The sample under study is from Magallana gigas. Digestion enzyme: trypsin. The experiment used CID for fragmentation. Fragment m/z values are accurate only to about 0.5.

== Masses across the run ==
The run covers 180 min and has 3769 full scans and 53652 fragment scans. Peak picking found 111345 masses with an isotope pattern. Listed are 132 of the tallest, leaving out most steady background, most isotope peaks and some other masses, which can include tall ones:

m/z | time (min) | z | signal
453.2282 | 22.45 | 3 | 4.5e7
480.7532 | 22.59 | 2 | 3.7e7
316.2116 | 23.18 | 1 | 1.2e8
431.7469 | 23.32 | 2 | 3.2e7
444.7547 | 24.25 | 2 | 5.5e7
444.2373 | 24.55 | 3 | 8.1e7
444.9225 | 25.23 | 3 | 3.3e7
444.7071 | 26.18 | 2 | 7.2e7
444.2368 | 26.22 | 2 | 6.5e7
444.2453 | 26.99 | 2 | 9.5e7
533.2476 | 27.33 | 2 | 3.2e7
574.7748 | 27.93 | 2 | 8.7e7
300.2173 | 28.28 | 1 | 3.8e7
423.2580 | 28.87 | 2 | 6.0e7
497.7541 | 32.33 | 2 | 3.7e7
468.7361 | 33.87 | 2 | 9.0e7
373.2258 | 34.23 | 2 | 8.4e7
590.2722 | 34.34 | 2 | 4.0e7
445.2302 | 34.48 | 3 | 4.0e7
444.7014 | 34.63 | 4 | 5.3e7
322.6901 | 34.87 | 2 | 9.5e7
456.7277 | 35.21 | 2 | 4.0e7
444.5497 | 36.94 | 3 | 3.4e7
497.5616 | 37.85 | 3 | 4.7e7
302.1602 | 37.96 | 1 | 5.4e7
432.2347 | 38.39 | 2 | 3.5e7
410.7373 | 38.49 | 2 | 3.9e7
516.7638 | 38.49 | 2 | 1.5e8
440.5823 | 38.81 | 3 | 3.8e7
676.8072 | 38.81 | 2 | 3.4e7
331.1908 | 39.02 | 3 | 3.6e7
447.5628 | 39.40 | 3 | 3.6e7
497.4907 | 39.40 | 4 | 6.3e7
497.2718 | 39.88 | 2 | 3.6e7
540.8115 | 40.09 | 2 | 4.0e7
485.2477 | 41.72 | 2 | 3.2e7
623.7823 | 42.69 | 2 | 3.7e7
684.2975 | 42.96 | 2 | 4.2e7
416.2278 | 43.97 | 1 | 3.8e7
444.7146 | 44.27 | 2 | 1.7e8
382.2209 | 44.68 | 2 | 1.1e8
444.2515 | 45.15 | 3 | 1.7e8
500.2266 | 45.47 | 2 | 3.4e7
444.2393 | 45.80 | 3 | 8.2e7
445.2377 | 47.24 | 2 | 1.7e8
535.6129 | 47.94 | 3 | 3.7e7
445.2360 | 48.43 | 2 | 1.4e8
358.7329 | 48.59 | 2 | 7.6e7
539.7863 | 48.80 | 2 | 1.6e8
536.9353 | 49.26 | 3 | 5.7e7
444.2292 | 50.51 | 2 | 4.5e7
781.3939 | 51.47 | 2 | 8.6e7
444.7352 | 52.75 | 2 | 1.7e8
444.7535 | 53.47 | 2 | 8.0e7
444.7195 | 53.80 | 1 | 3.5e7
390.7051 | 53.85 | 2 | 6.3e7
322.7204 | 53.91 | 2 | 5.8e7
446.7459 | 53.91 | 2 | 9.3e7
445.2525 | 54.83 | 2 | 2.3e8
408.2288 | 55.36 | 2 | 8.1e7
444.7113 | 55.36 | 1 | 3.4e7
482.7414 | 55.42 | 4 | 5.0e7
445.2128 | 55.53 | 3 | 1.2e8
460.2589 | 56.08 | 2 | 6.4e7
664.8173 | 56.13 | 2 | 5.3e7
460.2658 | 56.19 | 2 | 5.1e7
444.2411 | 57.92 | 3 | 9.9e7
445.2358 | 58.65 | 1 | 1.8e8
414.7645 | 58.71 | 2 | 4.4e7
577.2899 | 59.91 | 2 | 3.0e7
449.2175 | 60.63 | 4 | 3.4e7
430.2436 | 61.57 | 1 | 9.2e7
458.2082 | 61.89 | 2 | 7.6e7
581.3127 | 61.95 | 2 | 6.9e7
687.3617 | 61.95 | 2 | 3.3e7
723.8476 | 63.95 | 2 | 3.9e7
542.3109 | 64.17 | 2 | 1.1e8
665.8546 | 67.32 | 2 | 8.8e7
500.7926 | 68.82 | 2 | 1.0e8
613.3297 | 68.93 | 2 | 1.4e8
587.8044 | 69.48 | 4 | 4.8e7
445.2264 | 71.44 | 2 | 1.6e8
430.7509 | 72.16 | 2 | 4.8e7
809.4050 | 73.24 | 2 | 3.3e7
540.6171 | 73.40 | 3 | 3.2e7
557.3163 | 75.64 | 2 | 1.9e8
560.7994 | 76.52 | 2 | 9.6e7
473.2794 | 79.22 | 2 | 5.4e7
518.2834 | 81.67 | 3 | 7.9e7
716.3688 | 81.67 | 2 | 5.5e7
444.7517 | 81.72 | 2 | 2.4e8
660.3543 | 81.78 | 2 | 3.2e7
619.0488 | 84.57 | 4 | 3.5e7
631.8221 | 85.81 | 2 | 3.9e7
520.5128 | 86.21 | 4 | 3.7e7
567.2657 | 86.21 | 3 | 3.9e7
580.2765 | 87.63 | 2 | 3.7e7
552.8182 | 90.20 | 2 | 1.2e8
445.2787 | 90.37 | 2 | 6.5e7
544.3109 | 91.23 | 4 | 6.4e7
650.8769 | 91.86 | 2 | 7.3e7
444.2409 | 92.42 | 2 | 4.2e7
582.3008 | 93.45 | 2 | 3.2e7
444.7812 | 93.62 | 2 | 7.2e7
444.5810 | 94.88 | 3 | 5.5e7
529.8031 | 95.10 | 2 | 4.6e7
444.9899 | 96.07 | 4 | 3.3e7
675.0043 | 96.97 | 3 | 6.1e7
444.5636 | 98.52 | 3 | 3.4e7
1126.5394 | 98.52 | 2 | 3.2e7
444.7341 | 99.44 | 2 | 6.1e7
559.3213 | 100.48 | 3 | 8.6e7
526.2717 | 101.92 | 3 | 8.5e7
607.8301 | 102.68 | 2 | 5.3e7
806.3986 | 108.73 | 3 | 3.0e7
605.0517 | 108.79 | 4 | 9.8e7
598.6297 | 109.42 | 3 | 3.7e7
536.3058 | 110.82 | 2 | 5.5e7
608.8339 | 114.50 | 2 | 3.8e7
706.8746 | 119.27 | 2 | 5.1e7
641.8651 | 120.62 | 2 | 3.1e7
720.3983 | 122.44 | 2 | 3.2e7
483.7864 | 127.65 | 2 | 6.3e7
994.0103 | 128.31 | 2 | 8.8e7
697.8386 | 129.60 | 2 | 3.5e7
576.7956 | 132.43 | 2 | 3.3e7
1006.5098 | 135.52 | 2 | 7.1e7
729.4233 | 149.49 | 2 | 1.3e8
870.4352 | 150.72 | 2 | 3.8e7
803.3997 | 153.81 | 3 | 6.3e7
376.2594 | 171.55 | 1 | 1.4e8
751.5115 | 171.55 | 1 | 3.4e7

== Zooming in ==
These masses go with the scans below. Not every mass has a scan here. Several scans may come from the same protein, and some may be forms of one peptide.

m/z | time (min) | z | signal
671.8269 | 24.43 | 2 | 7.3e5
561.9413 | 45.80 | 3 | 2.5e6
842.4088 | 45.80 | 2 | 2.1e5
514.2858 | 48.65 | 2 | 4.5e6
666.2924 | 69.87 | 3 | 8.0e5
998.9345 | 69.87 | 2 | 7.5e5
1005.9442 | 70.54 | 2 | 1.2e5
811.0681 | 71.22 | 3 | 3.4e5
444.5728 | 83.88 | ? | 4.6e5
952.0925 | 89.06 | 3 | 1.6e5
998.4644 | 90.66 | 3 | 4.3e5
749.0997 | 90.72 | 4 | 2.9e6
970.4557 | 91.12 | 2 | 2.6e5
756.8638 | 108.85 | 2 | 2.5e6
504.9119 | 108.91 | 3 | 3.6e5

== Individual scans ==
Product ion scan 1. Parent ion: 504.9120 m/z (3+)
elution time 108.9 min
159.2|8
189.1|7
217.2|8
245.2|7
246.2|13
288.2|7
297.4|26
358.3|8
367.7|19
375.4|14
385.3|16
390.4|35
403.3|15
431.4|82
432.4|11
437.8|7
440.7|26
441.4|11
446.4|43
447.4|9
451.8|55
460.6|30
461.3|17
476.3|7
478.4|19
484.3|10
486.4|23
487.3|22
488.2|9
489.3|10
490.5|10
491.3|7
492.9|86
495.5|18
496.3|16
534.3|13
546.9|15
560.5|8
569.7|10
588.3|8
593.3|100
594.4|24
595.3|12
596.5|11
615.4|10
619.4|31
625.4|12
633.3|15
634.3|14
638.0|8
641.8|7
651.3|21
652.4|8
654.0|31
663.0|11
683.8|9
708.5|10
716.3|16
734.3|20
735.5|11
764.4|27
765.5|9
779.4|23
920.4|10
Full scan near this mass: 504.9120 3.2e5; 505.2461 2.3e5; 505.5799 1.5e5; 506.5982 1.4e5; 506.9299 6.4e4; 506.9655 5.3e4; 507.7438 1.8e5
Fragment assignments: 159.2 (W immonium), 189.1 (b2), 246.2 (y2), 297.4 (y5++), 367.7 (b7++), 375.4 (y3), 390.4 (y6++), 403.3 (b4), 440.7 (y7++), 446.4 (y4), 447.4 (y4 M+1), 451.8 (b8-H2O++), 460.6 (b8++), 476.3 (a5), 534.3 (b9++), 569.7 (b10++), 593.3 (y5), 594.4 (y5 M+1), 625.4 (b11-H2O++), 633.3 (b6), 654.0 (y11-H2O++), 663.0 (y11++), 683.8 (b12++), 734.3 (b7), 735.5 (b7 M+1), 779.4 (y6), 920.4 (b8)
Sequence: TSDVTETWFAEVK
Probability correct: 99%
From: Transglutaminase-like domain-containing protein (A0A8W8K4D7, Magallana gigas)

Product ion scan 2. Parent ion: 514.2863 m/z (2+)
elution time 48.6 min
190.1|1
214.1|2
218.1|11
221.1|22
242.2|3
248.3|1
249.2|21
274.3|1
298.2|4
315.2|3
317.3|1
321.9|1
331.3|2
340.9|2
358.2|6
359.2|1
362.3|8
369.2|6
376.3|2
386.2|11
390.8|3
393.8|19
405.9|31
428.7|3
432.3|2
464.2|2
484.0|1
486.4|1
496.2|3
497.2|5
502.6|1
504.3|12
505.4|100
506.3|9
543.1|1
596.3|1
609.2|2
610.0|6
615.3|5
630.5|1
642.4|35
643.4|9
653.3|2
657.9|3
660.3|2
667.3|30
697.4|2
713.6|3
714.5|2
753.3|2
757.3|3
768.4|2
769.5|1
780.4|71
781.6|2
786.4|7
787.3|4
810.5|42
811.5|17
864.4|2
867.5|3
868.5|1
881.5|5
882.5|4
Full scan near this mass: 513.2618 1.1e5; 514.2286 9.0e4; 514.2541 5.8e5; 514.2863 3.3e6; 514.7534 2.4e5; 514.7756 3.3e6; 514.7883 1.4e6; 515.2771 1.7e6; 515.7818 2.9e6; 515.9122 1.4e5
Fragment assignments: 218.1 (b2), 242.2 (y2-H2O), 315.2 (b3), 358.2 (a4), 386.2 (b4), 405.9 (y8++), 432.3 (y4), 505.4 (precursor-H2O++), 642.4 (y6), 643.4 (y6 M+1), 713.6 (y7), 810.5 (y8), 811.5 (y8 M+1), 867.5 (y9), 868.5 (y9 M+1), 881.5 (b9)
Sequence: C(cam)GPAPLTAIK
Probability correct: 99%
From: Transglutaminase-like domain-containing protein (A0A8W8K4D7, Magallana gigas)

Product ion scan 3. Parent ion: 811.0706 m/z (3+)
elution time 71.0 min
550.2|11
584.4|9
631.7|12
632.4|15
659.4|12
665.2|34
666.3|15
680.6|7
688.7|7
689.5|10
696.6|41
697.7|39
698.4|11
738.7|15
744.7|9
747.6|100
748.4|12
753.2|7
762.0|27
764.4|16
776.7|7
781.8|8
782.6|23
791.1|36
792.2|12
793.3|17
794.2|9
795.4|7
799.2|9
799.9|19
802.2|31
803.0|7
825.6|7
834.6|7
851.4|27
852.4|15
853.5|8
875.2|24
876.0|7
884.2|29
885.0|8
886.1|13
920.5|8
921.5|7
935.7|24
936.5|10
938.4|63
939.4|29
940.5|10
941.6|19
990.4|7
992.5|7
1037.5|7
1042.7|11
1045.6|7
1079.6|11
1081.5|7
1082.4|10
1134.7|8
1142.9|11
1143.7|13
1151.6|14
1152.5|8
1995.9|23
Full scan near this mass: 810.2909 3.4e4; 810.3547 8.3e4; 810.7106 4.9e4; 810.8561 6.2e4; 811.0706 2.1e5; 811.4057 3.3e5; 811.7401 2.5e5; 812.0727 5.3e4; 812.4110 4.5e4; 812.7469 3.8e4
Fragment assignments: 550.2 (y4), 584.4 (b11++), 665.2 (y5), 666.3 (y5 M+1), 747.6 (b14++), 764.4 (y6), 791.1 (b15++), 825.6 (b16-H2O++), 834.6 (b16++), 851.4 (y7), 852.4 (y7 M+1), 875.2 (b17-H2O++ or y16++), 884.2 (b17++), 938.4 (y8), 939.4 (y8 M+1), 941.6 (b18++), 1037.5 (y9), 1045.6 (y19++), 1142.9 (b21++), 1151.6 (y10), 1152.5 (y10 M+1)
Sequence: VLEPKDEPSATLNVSSVDC(pam)QTK
Probability correct: 70%
From: a variant or close relative of Transglutaminase-like domain-containing protein (A0A8W8K4D7, Magallana gigas), if the peptide is right

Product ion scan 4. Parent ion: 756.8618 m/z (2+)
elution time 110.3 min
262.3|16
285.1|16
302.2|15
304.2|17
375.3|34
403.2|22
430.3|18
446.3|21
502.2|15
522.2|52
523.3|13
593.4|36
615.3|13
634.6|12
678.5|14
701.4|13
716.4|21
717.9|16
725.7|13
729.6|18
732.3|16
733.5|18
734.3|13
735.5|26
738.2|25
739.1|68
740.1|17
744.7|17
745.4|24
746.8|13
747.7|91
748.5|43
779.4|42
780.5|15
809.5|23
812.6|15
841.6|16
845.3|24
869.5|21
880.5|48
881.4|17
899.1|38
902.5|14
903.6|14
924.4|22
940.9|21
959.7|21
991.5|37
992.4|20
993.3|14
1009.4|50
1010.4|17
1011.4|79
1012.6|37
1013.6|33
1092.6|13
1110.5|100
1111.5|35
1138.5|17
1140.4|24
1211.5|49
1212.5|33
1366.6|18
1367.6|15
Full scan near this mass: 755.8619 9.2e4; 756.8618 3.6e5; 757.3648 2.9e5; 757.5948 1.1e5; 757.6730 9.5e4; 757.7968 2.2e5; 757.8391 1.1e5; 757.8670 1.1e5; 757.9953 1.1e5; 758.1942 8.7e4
Same neutral mass as scan 1, in a different charge state. Recurring here: that scan's b4, y3, y4, y5 and y6.
Fragment assignments: 304.2 (b3), 375.3 (y3), 403.2 (b4), 446.3 (y4), 593.4 (y5), 615.3 (b6-H2O), 716.4 (b7-H2O), 747.7 (precursor-H2O++), 779.4 (y6), 780.5 (y6 M+1), 880.5 (y7), 881.4 (y7 M+1), 902.5 (b8-H2O), 1009.4 (y8), 1010.4 (y8 M+1), 1092.6 (y9-H2O), 1110.5 (y9), 1111.5 (y9 M+1), 1138.5 (b10), 1366.6 (b12), 1367.6 (b12 M+1)
Sequence: TSDVTETWFAEVK
Probability correct: 99%
From: Transglutaminase-like domain-containing protein (A0A8W8K4D7, Magallana gigas)

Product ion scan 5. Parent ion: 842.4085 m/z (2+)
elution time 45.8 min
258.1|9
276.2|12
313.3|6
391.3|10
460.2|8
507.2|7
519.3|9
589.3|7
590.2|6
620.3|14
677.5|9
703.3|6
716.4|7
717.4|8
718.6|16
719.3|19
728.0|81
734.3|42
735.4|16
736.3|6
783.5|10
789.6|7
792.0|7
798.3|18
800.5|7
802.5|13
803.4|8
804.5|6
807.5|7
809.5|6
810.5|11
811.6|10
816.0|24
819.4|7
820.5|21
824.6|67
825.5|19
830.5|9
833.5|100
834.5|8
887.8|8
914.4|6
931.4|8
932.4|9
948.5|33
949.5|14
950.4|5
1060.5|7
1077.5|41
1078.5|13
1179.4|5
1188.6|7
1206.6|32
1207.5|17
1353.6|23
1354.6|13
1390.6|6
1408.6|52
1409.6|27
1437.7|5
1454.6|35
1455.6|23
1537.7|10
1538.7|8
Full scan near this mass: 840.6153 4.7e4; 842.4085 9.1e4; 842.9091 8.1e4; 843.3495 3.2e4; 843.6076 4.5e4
Fragment assignments: 258.1 (y2-H2O), 276.2 (y2), 313.3 (b3-H2O), 391.3 (y3), 460.2 (b4-H2O), 519.3 (y4), 589.3 (b5-H2O), 620.3 (y5), 677.5 (y11++), 716.4 (y6-H2O), 717.4 (y6-NH3), 719.3 (b6-NH3), 728.0 (y12++), 734.3 (y6), 735.4 (y6 M+1), 736.3 (b6), 792.0 (y13++), 819.4 (b7-H2O), 833.5 (precursor-H2O++), 931.4 (y8-NH3), 932.4 (b8-H2O), 948.5 (y8), 949.5 (y8 M+1), 950.4 (b8), 1060.5 (y9-NH3), 1077.5 (y9), 1078.5 (y9 M+1), 1188.6 (y10-H2O), 1206.6 (y10), 1207.5 (y10 M+1), 1353.6 (y11), 1354.6 (y11 M+1), 1390.6 (b12-H2O), 1408.6 (b12), 1409.6 (b12 M+1), 1437.7 (y12-NH3), 1454.6 (y12), 1455.6 (y12 M+1), 1537.7 (b13), 1538.7 (b13 M+1)
Sequence: TQTFEETINTKDEK
Probability correct: 99%
From: Transglutaminase-like domain-containing protein (A0A8W8K4D7, Magallana gigas)

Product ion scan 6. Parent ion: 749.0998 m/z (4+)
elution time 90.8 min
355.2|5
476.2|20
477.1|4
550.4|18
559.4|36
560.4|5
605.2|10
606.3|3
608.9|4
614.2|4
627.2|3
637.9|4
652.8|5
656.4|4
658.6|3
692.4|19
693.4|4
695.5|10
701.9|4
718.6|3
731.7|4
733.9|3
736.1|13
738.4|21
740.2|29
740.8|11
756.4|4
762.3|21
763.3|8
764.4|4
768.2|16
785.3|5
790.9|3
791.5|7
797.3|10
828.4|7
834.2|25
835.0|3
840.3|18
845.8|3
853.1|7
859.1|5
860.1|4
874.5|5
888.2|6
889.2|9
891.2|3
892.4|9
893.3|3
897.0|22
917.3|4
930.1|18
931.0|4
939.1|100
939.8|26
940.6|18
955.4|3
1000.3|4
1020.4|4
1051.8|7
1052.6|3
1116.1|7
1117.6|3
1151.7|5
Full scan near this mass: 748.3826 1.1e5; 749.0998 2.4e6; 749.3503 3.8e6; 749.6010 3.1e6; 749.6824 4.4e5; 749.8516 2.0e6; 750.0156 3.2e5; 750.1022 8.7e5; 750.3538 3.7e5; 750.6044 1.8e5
Fragment assignments: 476.2 (y4), 477.1 (y4 M+1), 559.4 (y10++), 605.2 (y5), 606.3 (y5 M+1), 692.4 (y6), 693.4 (y6 M+1), 738.4 (y20+++ or b20-H2O+++), 768.2 (b21+++), 797.3 (b22+++), 840.3 (b23+++), 892.4 (y8), 893.3 (y8 M+1), 897.0 (b25+++), 930.1 (b17-H2O++), 939.1 (b17++), 940.6 (b26+++ or y26-H2O+++), 1020.4 (y9), 1116.1 (b20++), 1117.6 (y10), 1151.7 (b21++)
Sequence: RLDLPEGNDGWQAHDATPQEASEGIMR
Probability correct: 99%
From: a variant or close relative of Transglutaminase-like domain-containing protein (A0A8W8K4D7, Magallana gigas)

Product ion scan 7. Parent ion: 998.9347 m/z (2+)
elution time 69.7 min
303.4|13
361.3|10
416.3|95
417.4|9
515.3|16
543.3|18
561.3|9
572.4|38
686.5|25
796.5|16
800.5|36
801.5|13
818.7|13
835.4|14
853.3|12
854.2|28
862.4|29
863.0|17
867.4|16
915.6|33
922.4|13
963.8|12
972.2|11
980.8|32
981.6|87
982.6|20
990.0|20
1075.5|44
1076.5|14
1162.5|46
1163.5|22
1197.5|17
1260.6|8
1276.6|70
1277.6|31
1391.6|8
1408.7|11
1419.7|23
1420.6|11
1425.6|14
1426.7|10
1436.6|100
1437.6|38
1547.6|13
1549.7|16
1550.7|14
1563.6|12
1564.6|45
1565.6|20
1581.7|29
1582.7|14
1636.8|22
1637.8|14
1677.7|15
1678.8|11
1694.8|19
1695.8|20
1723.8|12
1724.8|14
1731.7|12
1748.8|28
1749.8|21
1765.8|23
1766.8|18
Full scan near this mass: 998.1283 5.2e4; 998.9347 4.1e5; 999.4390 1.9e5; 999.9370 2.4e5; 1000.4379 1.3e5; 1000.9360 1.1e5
Fragment assignments: 303.4 (y3), 361.3 (b3), 416.3 (y4), 417.4 (y4 M+1), 515.3 (y5), 543.3 (b5-H2O), 561.3 (b5), 572.4 (y6), 686.5 (y7), 800.5 (y8), 801.5 (y8 M+1), 835.4 (b7), 862.4 (y16++), 915.6 (y9), 922.4 (b8), 990.0 (precursor-H2O++), 1075.5 (y10), 1076.5 (y10 M+1), 1162.5 (y11), 1163.5 (y11 M+1), 1197.5 (b10), 1276.6 (y12), 1277.6 (y12 M+1), 1425.6 (b12), 1426.7 (b12 M+1), 1436.6 (y13), 1437.6 (y13 M+1), 1549.7 (y14), 1550.7 (y14 M+1), 1563.6 (b14-H2O), 1564.6 (b14-NH3), 1565.6 (b14-NH3 M+1), 1581.7 (b14), 1582.7 (b14 M+1), 1636.8 (y15), 1637.8 (y15 M+1), 1677.7 (b15-NH3), 1678.8 (b15-NH3 M+1), 1694.8 (b15), 1695.8 (b15 M+1), 1723.8 (y16), 1724.8 (y16 M+1), 1748.8 (b16-NH3), 1749.8 (b16-NH3 M+1), 1765.8 (b16), 1766.8 (b16 M+1)
Sequence: C(cam)LSSLC(cam)NSC(cam)DNNGVLAGR
Probability correct: 99%
From: Transglutaminase-like domain-containing protein (A0A8W8K4D7, Magallana gigas)

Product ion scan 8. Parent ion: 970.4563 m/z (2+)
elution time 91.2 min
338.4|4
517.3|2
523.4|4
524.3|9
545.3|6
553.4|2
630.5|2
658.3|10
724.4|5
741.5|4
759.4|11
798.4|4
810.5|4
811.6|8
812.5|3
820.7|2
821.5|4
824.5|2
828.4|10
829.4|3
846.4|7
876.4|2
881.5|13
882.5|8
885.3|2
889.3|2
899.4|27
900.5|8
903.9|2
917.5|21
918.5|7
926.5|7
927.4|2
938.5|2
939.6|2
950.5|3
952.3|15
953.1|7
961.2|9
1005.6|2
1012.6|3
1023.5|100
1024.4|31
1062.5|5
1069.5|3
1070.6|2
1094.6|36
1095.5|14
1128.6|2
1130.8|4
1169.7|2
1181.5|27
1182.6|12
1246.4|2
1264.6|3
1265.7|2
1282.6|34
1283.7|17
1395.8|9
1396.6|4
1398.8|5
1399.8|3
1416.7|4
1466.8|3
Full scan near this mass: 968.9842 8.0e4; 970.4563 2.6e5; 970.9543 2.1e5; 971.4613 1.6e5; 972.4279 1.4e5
Fragment assignments: 338.4 (y2), 517.3 (a5), 524.3 (y4), 545.3 (b5), 630.5 (a6), 658.3 (b6), 724.4 (y6), 741.5 (b7-H2O), 759.4 (b7), 828.4 (b8-H2O), 829.4 (b8-H2O M+1), 846.4 (b8), 899.4 (b9-H2O), 900.5 (b9-H2O M+1), 917.5 (b9), 918.5 (b9 M+1), 926.5 (y8), 927.4 (y8 M+1), 961.2 (precursor-H2O++), 1023.5 (y9), 1024.4 (y9 M+1), 1094.6 (y10), 1095.5 (y10 M+1), 1181.5 (y11), 1182.6 (y11 M+1), 1264.6 (y12-H2O), 1282.6 (y12), 1283.7 (y12 M+1), 1395.8 (y13), 1398.8 (b14-H2O), 1399.8 (b14-H2O M+1), 1416.7 (b14), 1466.8 (y14)
Sequence: GLE(me)C(cam)AITSAPDSSIGEYR
Probability correct: 85%
From: Transglutaminase-like domain-containing protein (A0A8W8K4D7, Magallana gigas)

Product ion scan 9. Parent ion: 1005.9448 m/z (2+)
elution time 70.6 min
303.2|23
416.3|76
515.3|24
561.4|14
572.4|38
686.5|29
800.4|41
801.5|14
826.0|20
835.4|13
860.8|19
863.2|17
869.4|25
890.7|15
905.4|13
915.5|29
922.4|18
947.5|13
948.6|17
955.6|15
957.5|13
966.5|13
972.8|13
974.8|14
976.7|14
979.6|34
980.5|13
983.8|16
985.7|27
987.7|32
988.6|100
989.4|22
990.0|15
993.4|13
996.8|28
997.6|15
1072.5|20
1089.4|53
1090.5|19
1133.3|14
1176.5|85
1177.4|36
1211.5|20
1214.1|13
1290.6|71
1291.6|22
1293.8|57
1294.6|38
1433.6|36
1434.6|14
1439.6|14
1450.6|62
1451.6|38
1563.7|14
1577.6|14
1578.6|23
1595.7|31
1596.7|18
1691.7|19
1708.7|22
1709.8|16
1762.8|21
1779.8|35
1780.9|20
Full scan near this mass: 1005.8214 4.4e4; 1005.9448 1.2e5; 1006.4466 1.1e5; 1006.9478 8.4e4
Relative to scan 7, this peptide measures about 14.02 Da heavier. The peaks in common include that scan's b8, y3, y4, y5, y6, y7, y8 and y9. Moved by the same mass: scan 7's b10 to 1211.5, b12 to 1439.6, b14 to 1595.7, b15 to 1708.7, b16 to 1779.8.
Fragment assignments: 303.2 (y3), 416.3 (y4), 515.3 (y5), 561.4 (b5), 572.4 (y6), 686.5 (y7), 800.4 (y8), 801.5 (y8 M+1), 826.0 (y15++), 835.4 (b7), 869.4 (y16++), 905.4 (b8-NH3), 915.5 (y9), 922.4 (b8), 996.8 (precursor-H2O++), 1072.5 (y10-NH3), 1089.4 (y10), 1090.5 (y10 M+1), 1176.5 (y11), 1177.4 (y11 M+1), 1211.5 (b10), 1290.6 (y12), 1291.6 (y12 M+1), 1433.6 (y13-NH3), 1434.6 (y13-NH3 M+1), 1439.6 (b12), 1450.6 (y13), 1451.6 (y13 M+1), 1563.7 (y14), 1577.6 (b14-H2O), 1578.6 (b14-NH3), 1595.7 (b14), 1596.7 (b14 M+1), 1691.7 (b15-NH3), 1708.7 (b15), 1709.8 (b15 M+1), 1762.8 (b16-NH3), 1779.8 (b16), 1780.9 (b16 M+1)
Sequence: C(cam)LSSLC(cam)NSC(pam)DNNGVLAGR
Probability correct: 90%
From: Transglutaminase-like domain-containing protein (A0A8W8K4D7, Magallana gigas)

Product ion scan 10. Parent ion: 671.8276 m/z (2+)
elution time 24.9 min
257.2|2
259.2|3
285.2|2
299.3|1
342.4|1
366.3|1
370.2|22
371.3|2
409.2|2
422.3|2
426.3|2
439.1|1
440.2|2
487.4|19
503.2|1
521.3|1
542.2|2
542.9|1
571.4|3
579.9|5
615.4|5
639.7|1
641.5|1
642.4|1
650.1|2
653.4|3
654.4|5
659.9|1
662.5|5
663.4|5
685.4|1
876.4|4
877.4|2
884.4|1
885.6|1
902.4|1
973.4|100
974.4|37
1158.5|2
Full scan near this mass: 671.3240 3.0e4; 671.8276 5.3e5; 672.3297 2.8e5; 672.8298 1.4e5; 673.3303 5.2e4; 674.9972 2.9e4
Fragment assignments: 370.2 (b4), 371.3 (b4 M+1), 487.4 (y9++), 579.9 (y11++), 615.4 (y12++), 876.4 (y8), 877.4 (y8 M+1), 973.4 (y9), 974.4 (y9 M+1), 1158.5 (y11)
Sequence: IAGQPPEEDTSAK
Probability correct: 99%
From: Transglutaminase-like domain-containing protein (A0A8W8K4D7, Magallana gigas)

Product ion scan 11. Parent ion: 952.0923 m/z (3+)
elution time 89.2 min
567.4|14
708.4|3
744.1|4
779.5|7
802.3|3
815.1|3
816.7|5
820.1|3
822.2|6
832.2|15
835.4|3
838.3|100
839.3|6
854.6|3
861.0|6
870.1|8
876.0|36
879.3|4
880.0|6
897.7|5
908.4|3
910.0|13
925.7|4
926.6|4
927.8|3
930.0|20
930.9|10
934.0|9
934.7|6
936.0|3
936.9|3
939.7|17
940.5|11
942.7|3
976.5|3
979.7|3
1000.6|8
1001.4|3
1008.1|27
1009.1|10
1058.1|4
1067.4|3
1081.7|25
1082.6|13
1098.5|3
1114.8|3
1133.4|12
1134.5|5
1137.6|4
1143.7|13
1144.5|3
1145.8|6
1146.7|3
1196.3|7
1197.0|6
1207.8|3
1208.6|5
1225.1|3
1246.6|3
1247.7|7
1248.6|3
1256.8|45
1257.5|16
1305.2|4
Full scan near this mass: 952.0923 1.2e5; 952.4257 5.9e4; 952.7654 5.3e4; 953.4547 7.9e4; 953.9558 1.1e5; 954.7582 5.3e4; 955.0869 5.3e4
Fragment assignments: 567.4 (y10++), 708.4 (y6), 815.1 (y15++), 838.3 (y23+++), 861.0 (b16++), 876.0 (y24+++), 908.4 (y8), 1000.6 (y18++), 1058.1 (y19++), 1133.4 (y10), 1134.5 (y10 M+1), 1143.7 (y21++), 1256.8 (y23++)
Sequence: LDLPEGNDGWQAHDATPQEASEGIM(ox)R as its M+1 isotope
Probability correct: 35%
Close rivals: LDLPEGN(deam)DGWQAHDATPQEASEGIM(ox)R (prob. 30%); LDLPEGNDGWQ(deam)AHDATPQEASEGIM(ox)R (prob. 5%)
From: a variant or close relative of Transglutaminase-like domain-containing protein (A0A8W8K4D7, Magallana gigas), if the peptide is right

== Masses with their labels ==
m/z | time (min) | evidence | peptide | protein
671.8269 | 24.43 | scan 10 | IAGQPPEEDTSAK | Transglutaminase-like domain-containing protein (A0A8W8K4D7)
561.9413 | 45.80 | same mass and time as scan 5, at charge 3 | TQTFEETINTKDEK | Transglutaminase-like domain-containing protein (A0A8W8K4D7)
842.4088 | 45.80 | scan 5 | TQTFEETINTKDEK | Transglutaminase-like domain-containing protein (A0A8W8K4D7)
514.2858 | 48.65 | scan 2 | C(cam)GPAPLTAIK | Transglutaminase-like domain-containing protein (A0A8W8K4D7)
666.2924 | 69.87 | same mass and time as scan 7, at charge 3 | C(cam)LSSLC(cam)NSC(cam)DNNGVLAGR | Transglutaminase-like domain-containing protein (A0A8W8K4D7)
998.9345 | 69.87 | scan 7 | C(cam)LSSLC(cam)NSC(cam)DNNGVLAGR | Transglutaminase-like domain-containing protein (A0A8W8K4D7)
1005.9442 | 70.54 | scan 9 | C(cam)LSSLC(cam)NSC(pam)DNNGVLAGR | Transglutaminase-like domain-containing protein (A0A8W8K4D7)
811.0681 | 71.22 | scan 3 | VLEPKDEPSATLNVSSVDC(pam)QTK (uncertain) | a variant or close relative of Transglutaminase-like domain-containing protein (A0A8W8K4D7), if the peptide is right
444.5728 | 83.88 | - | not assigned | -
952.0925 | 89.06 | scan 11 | LDLPEGNDGWQAHDATPQEASEGIM(ox)R as its M+1 isotope (only a guess) | a variant or close relative of Transglutaminase-like domain-containing protein (A0A8W8K4D7), if the peptide is right
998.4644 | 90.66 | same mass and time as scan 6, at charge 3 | RLDLPEGNDGWQAHDATPQEASEGIMR | a variant or close relative of Transglutaminase-like domain-containing protein (A0A8W8K4D7)
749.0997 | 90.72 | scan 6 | RLDLPEGNDGWQAHDATPQEASEGIMR | a variant or close relative of Transglutaminase-like domain-containing protein (A0A8W8K4D7)
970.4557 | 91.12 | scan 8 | GLE(me)C(cam)AITSAPDSSIGEYR | Transglutaminase-like domain-containing protein (A0A8W8K4D7)
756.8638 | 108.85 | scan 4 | TSDVTETWFAEVK | Transglutaminase-like domain-containing protein (A0A8W8K4D7)
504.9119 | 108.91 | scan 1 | TSDVTETWFAEVK | Transglutaminase-like domain-containing protein (A0A8W8K4D7)

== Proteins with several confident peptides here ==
- Scans 1, 2, 4, 5, 6, 7, 8, 9 and 10: 7 peptides of Transglutaminase-like domain-containing protein (A0A8W8K4D7, Magallana gigas) or of its close relatives. Scans 3 and 11 may belong here too.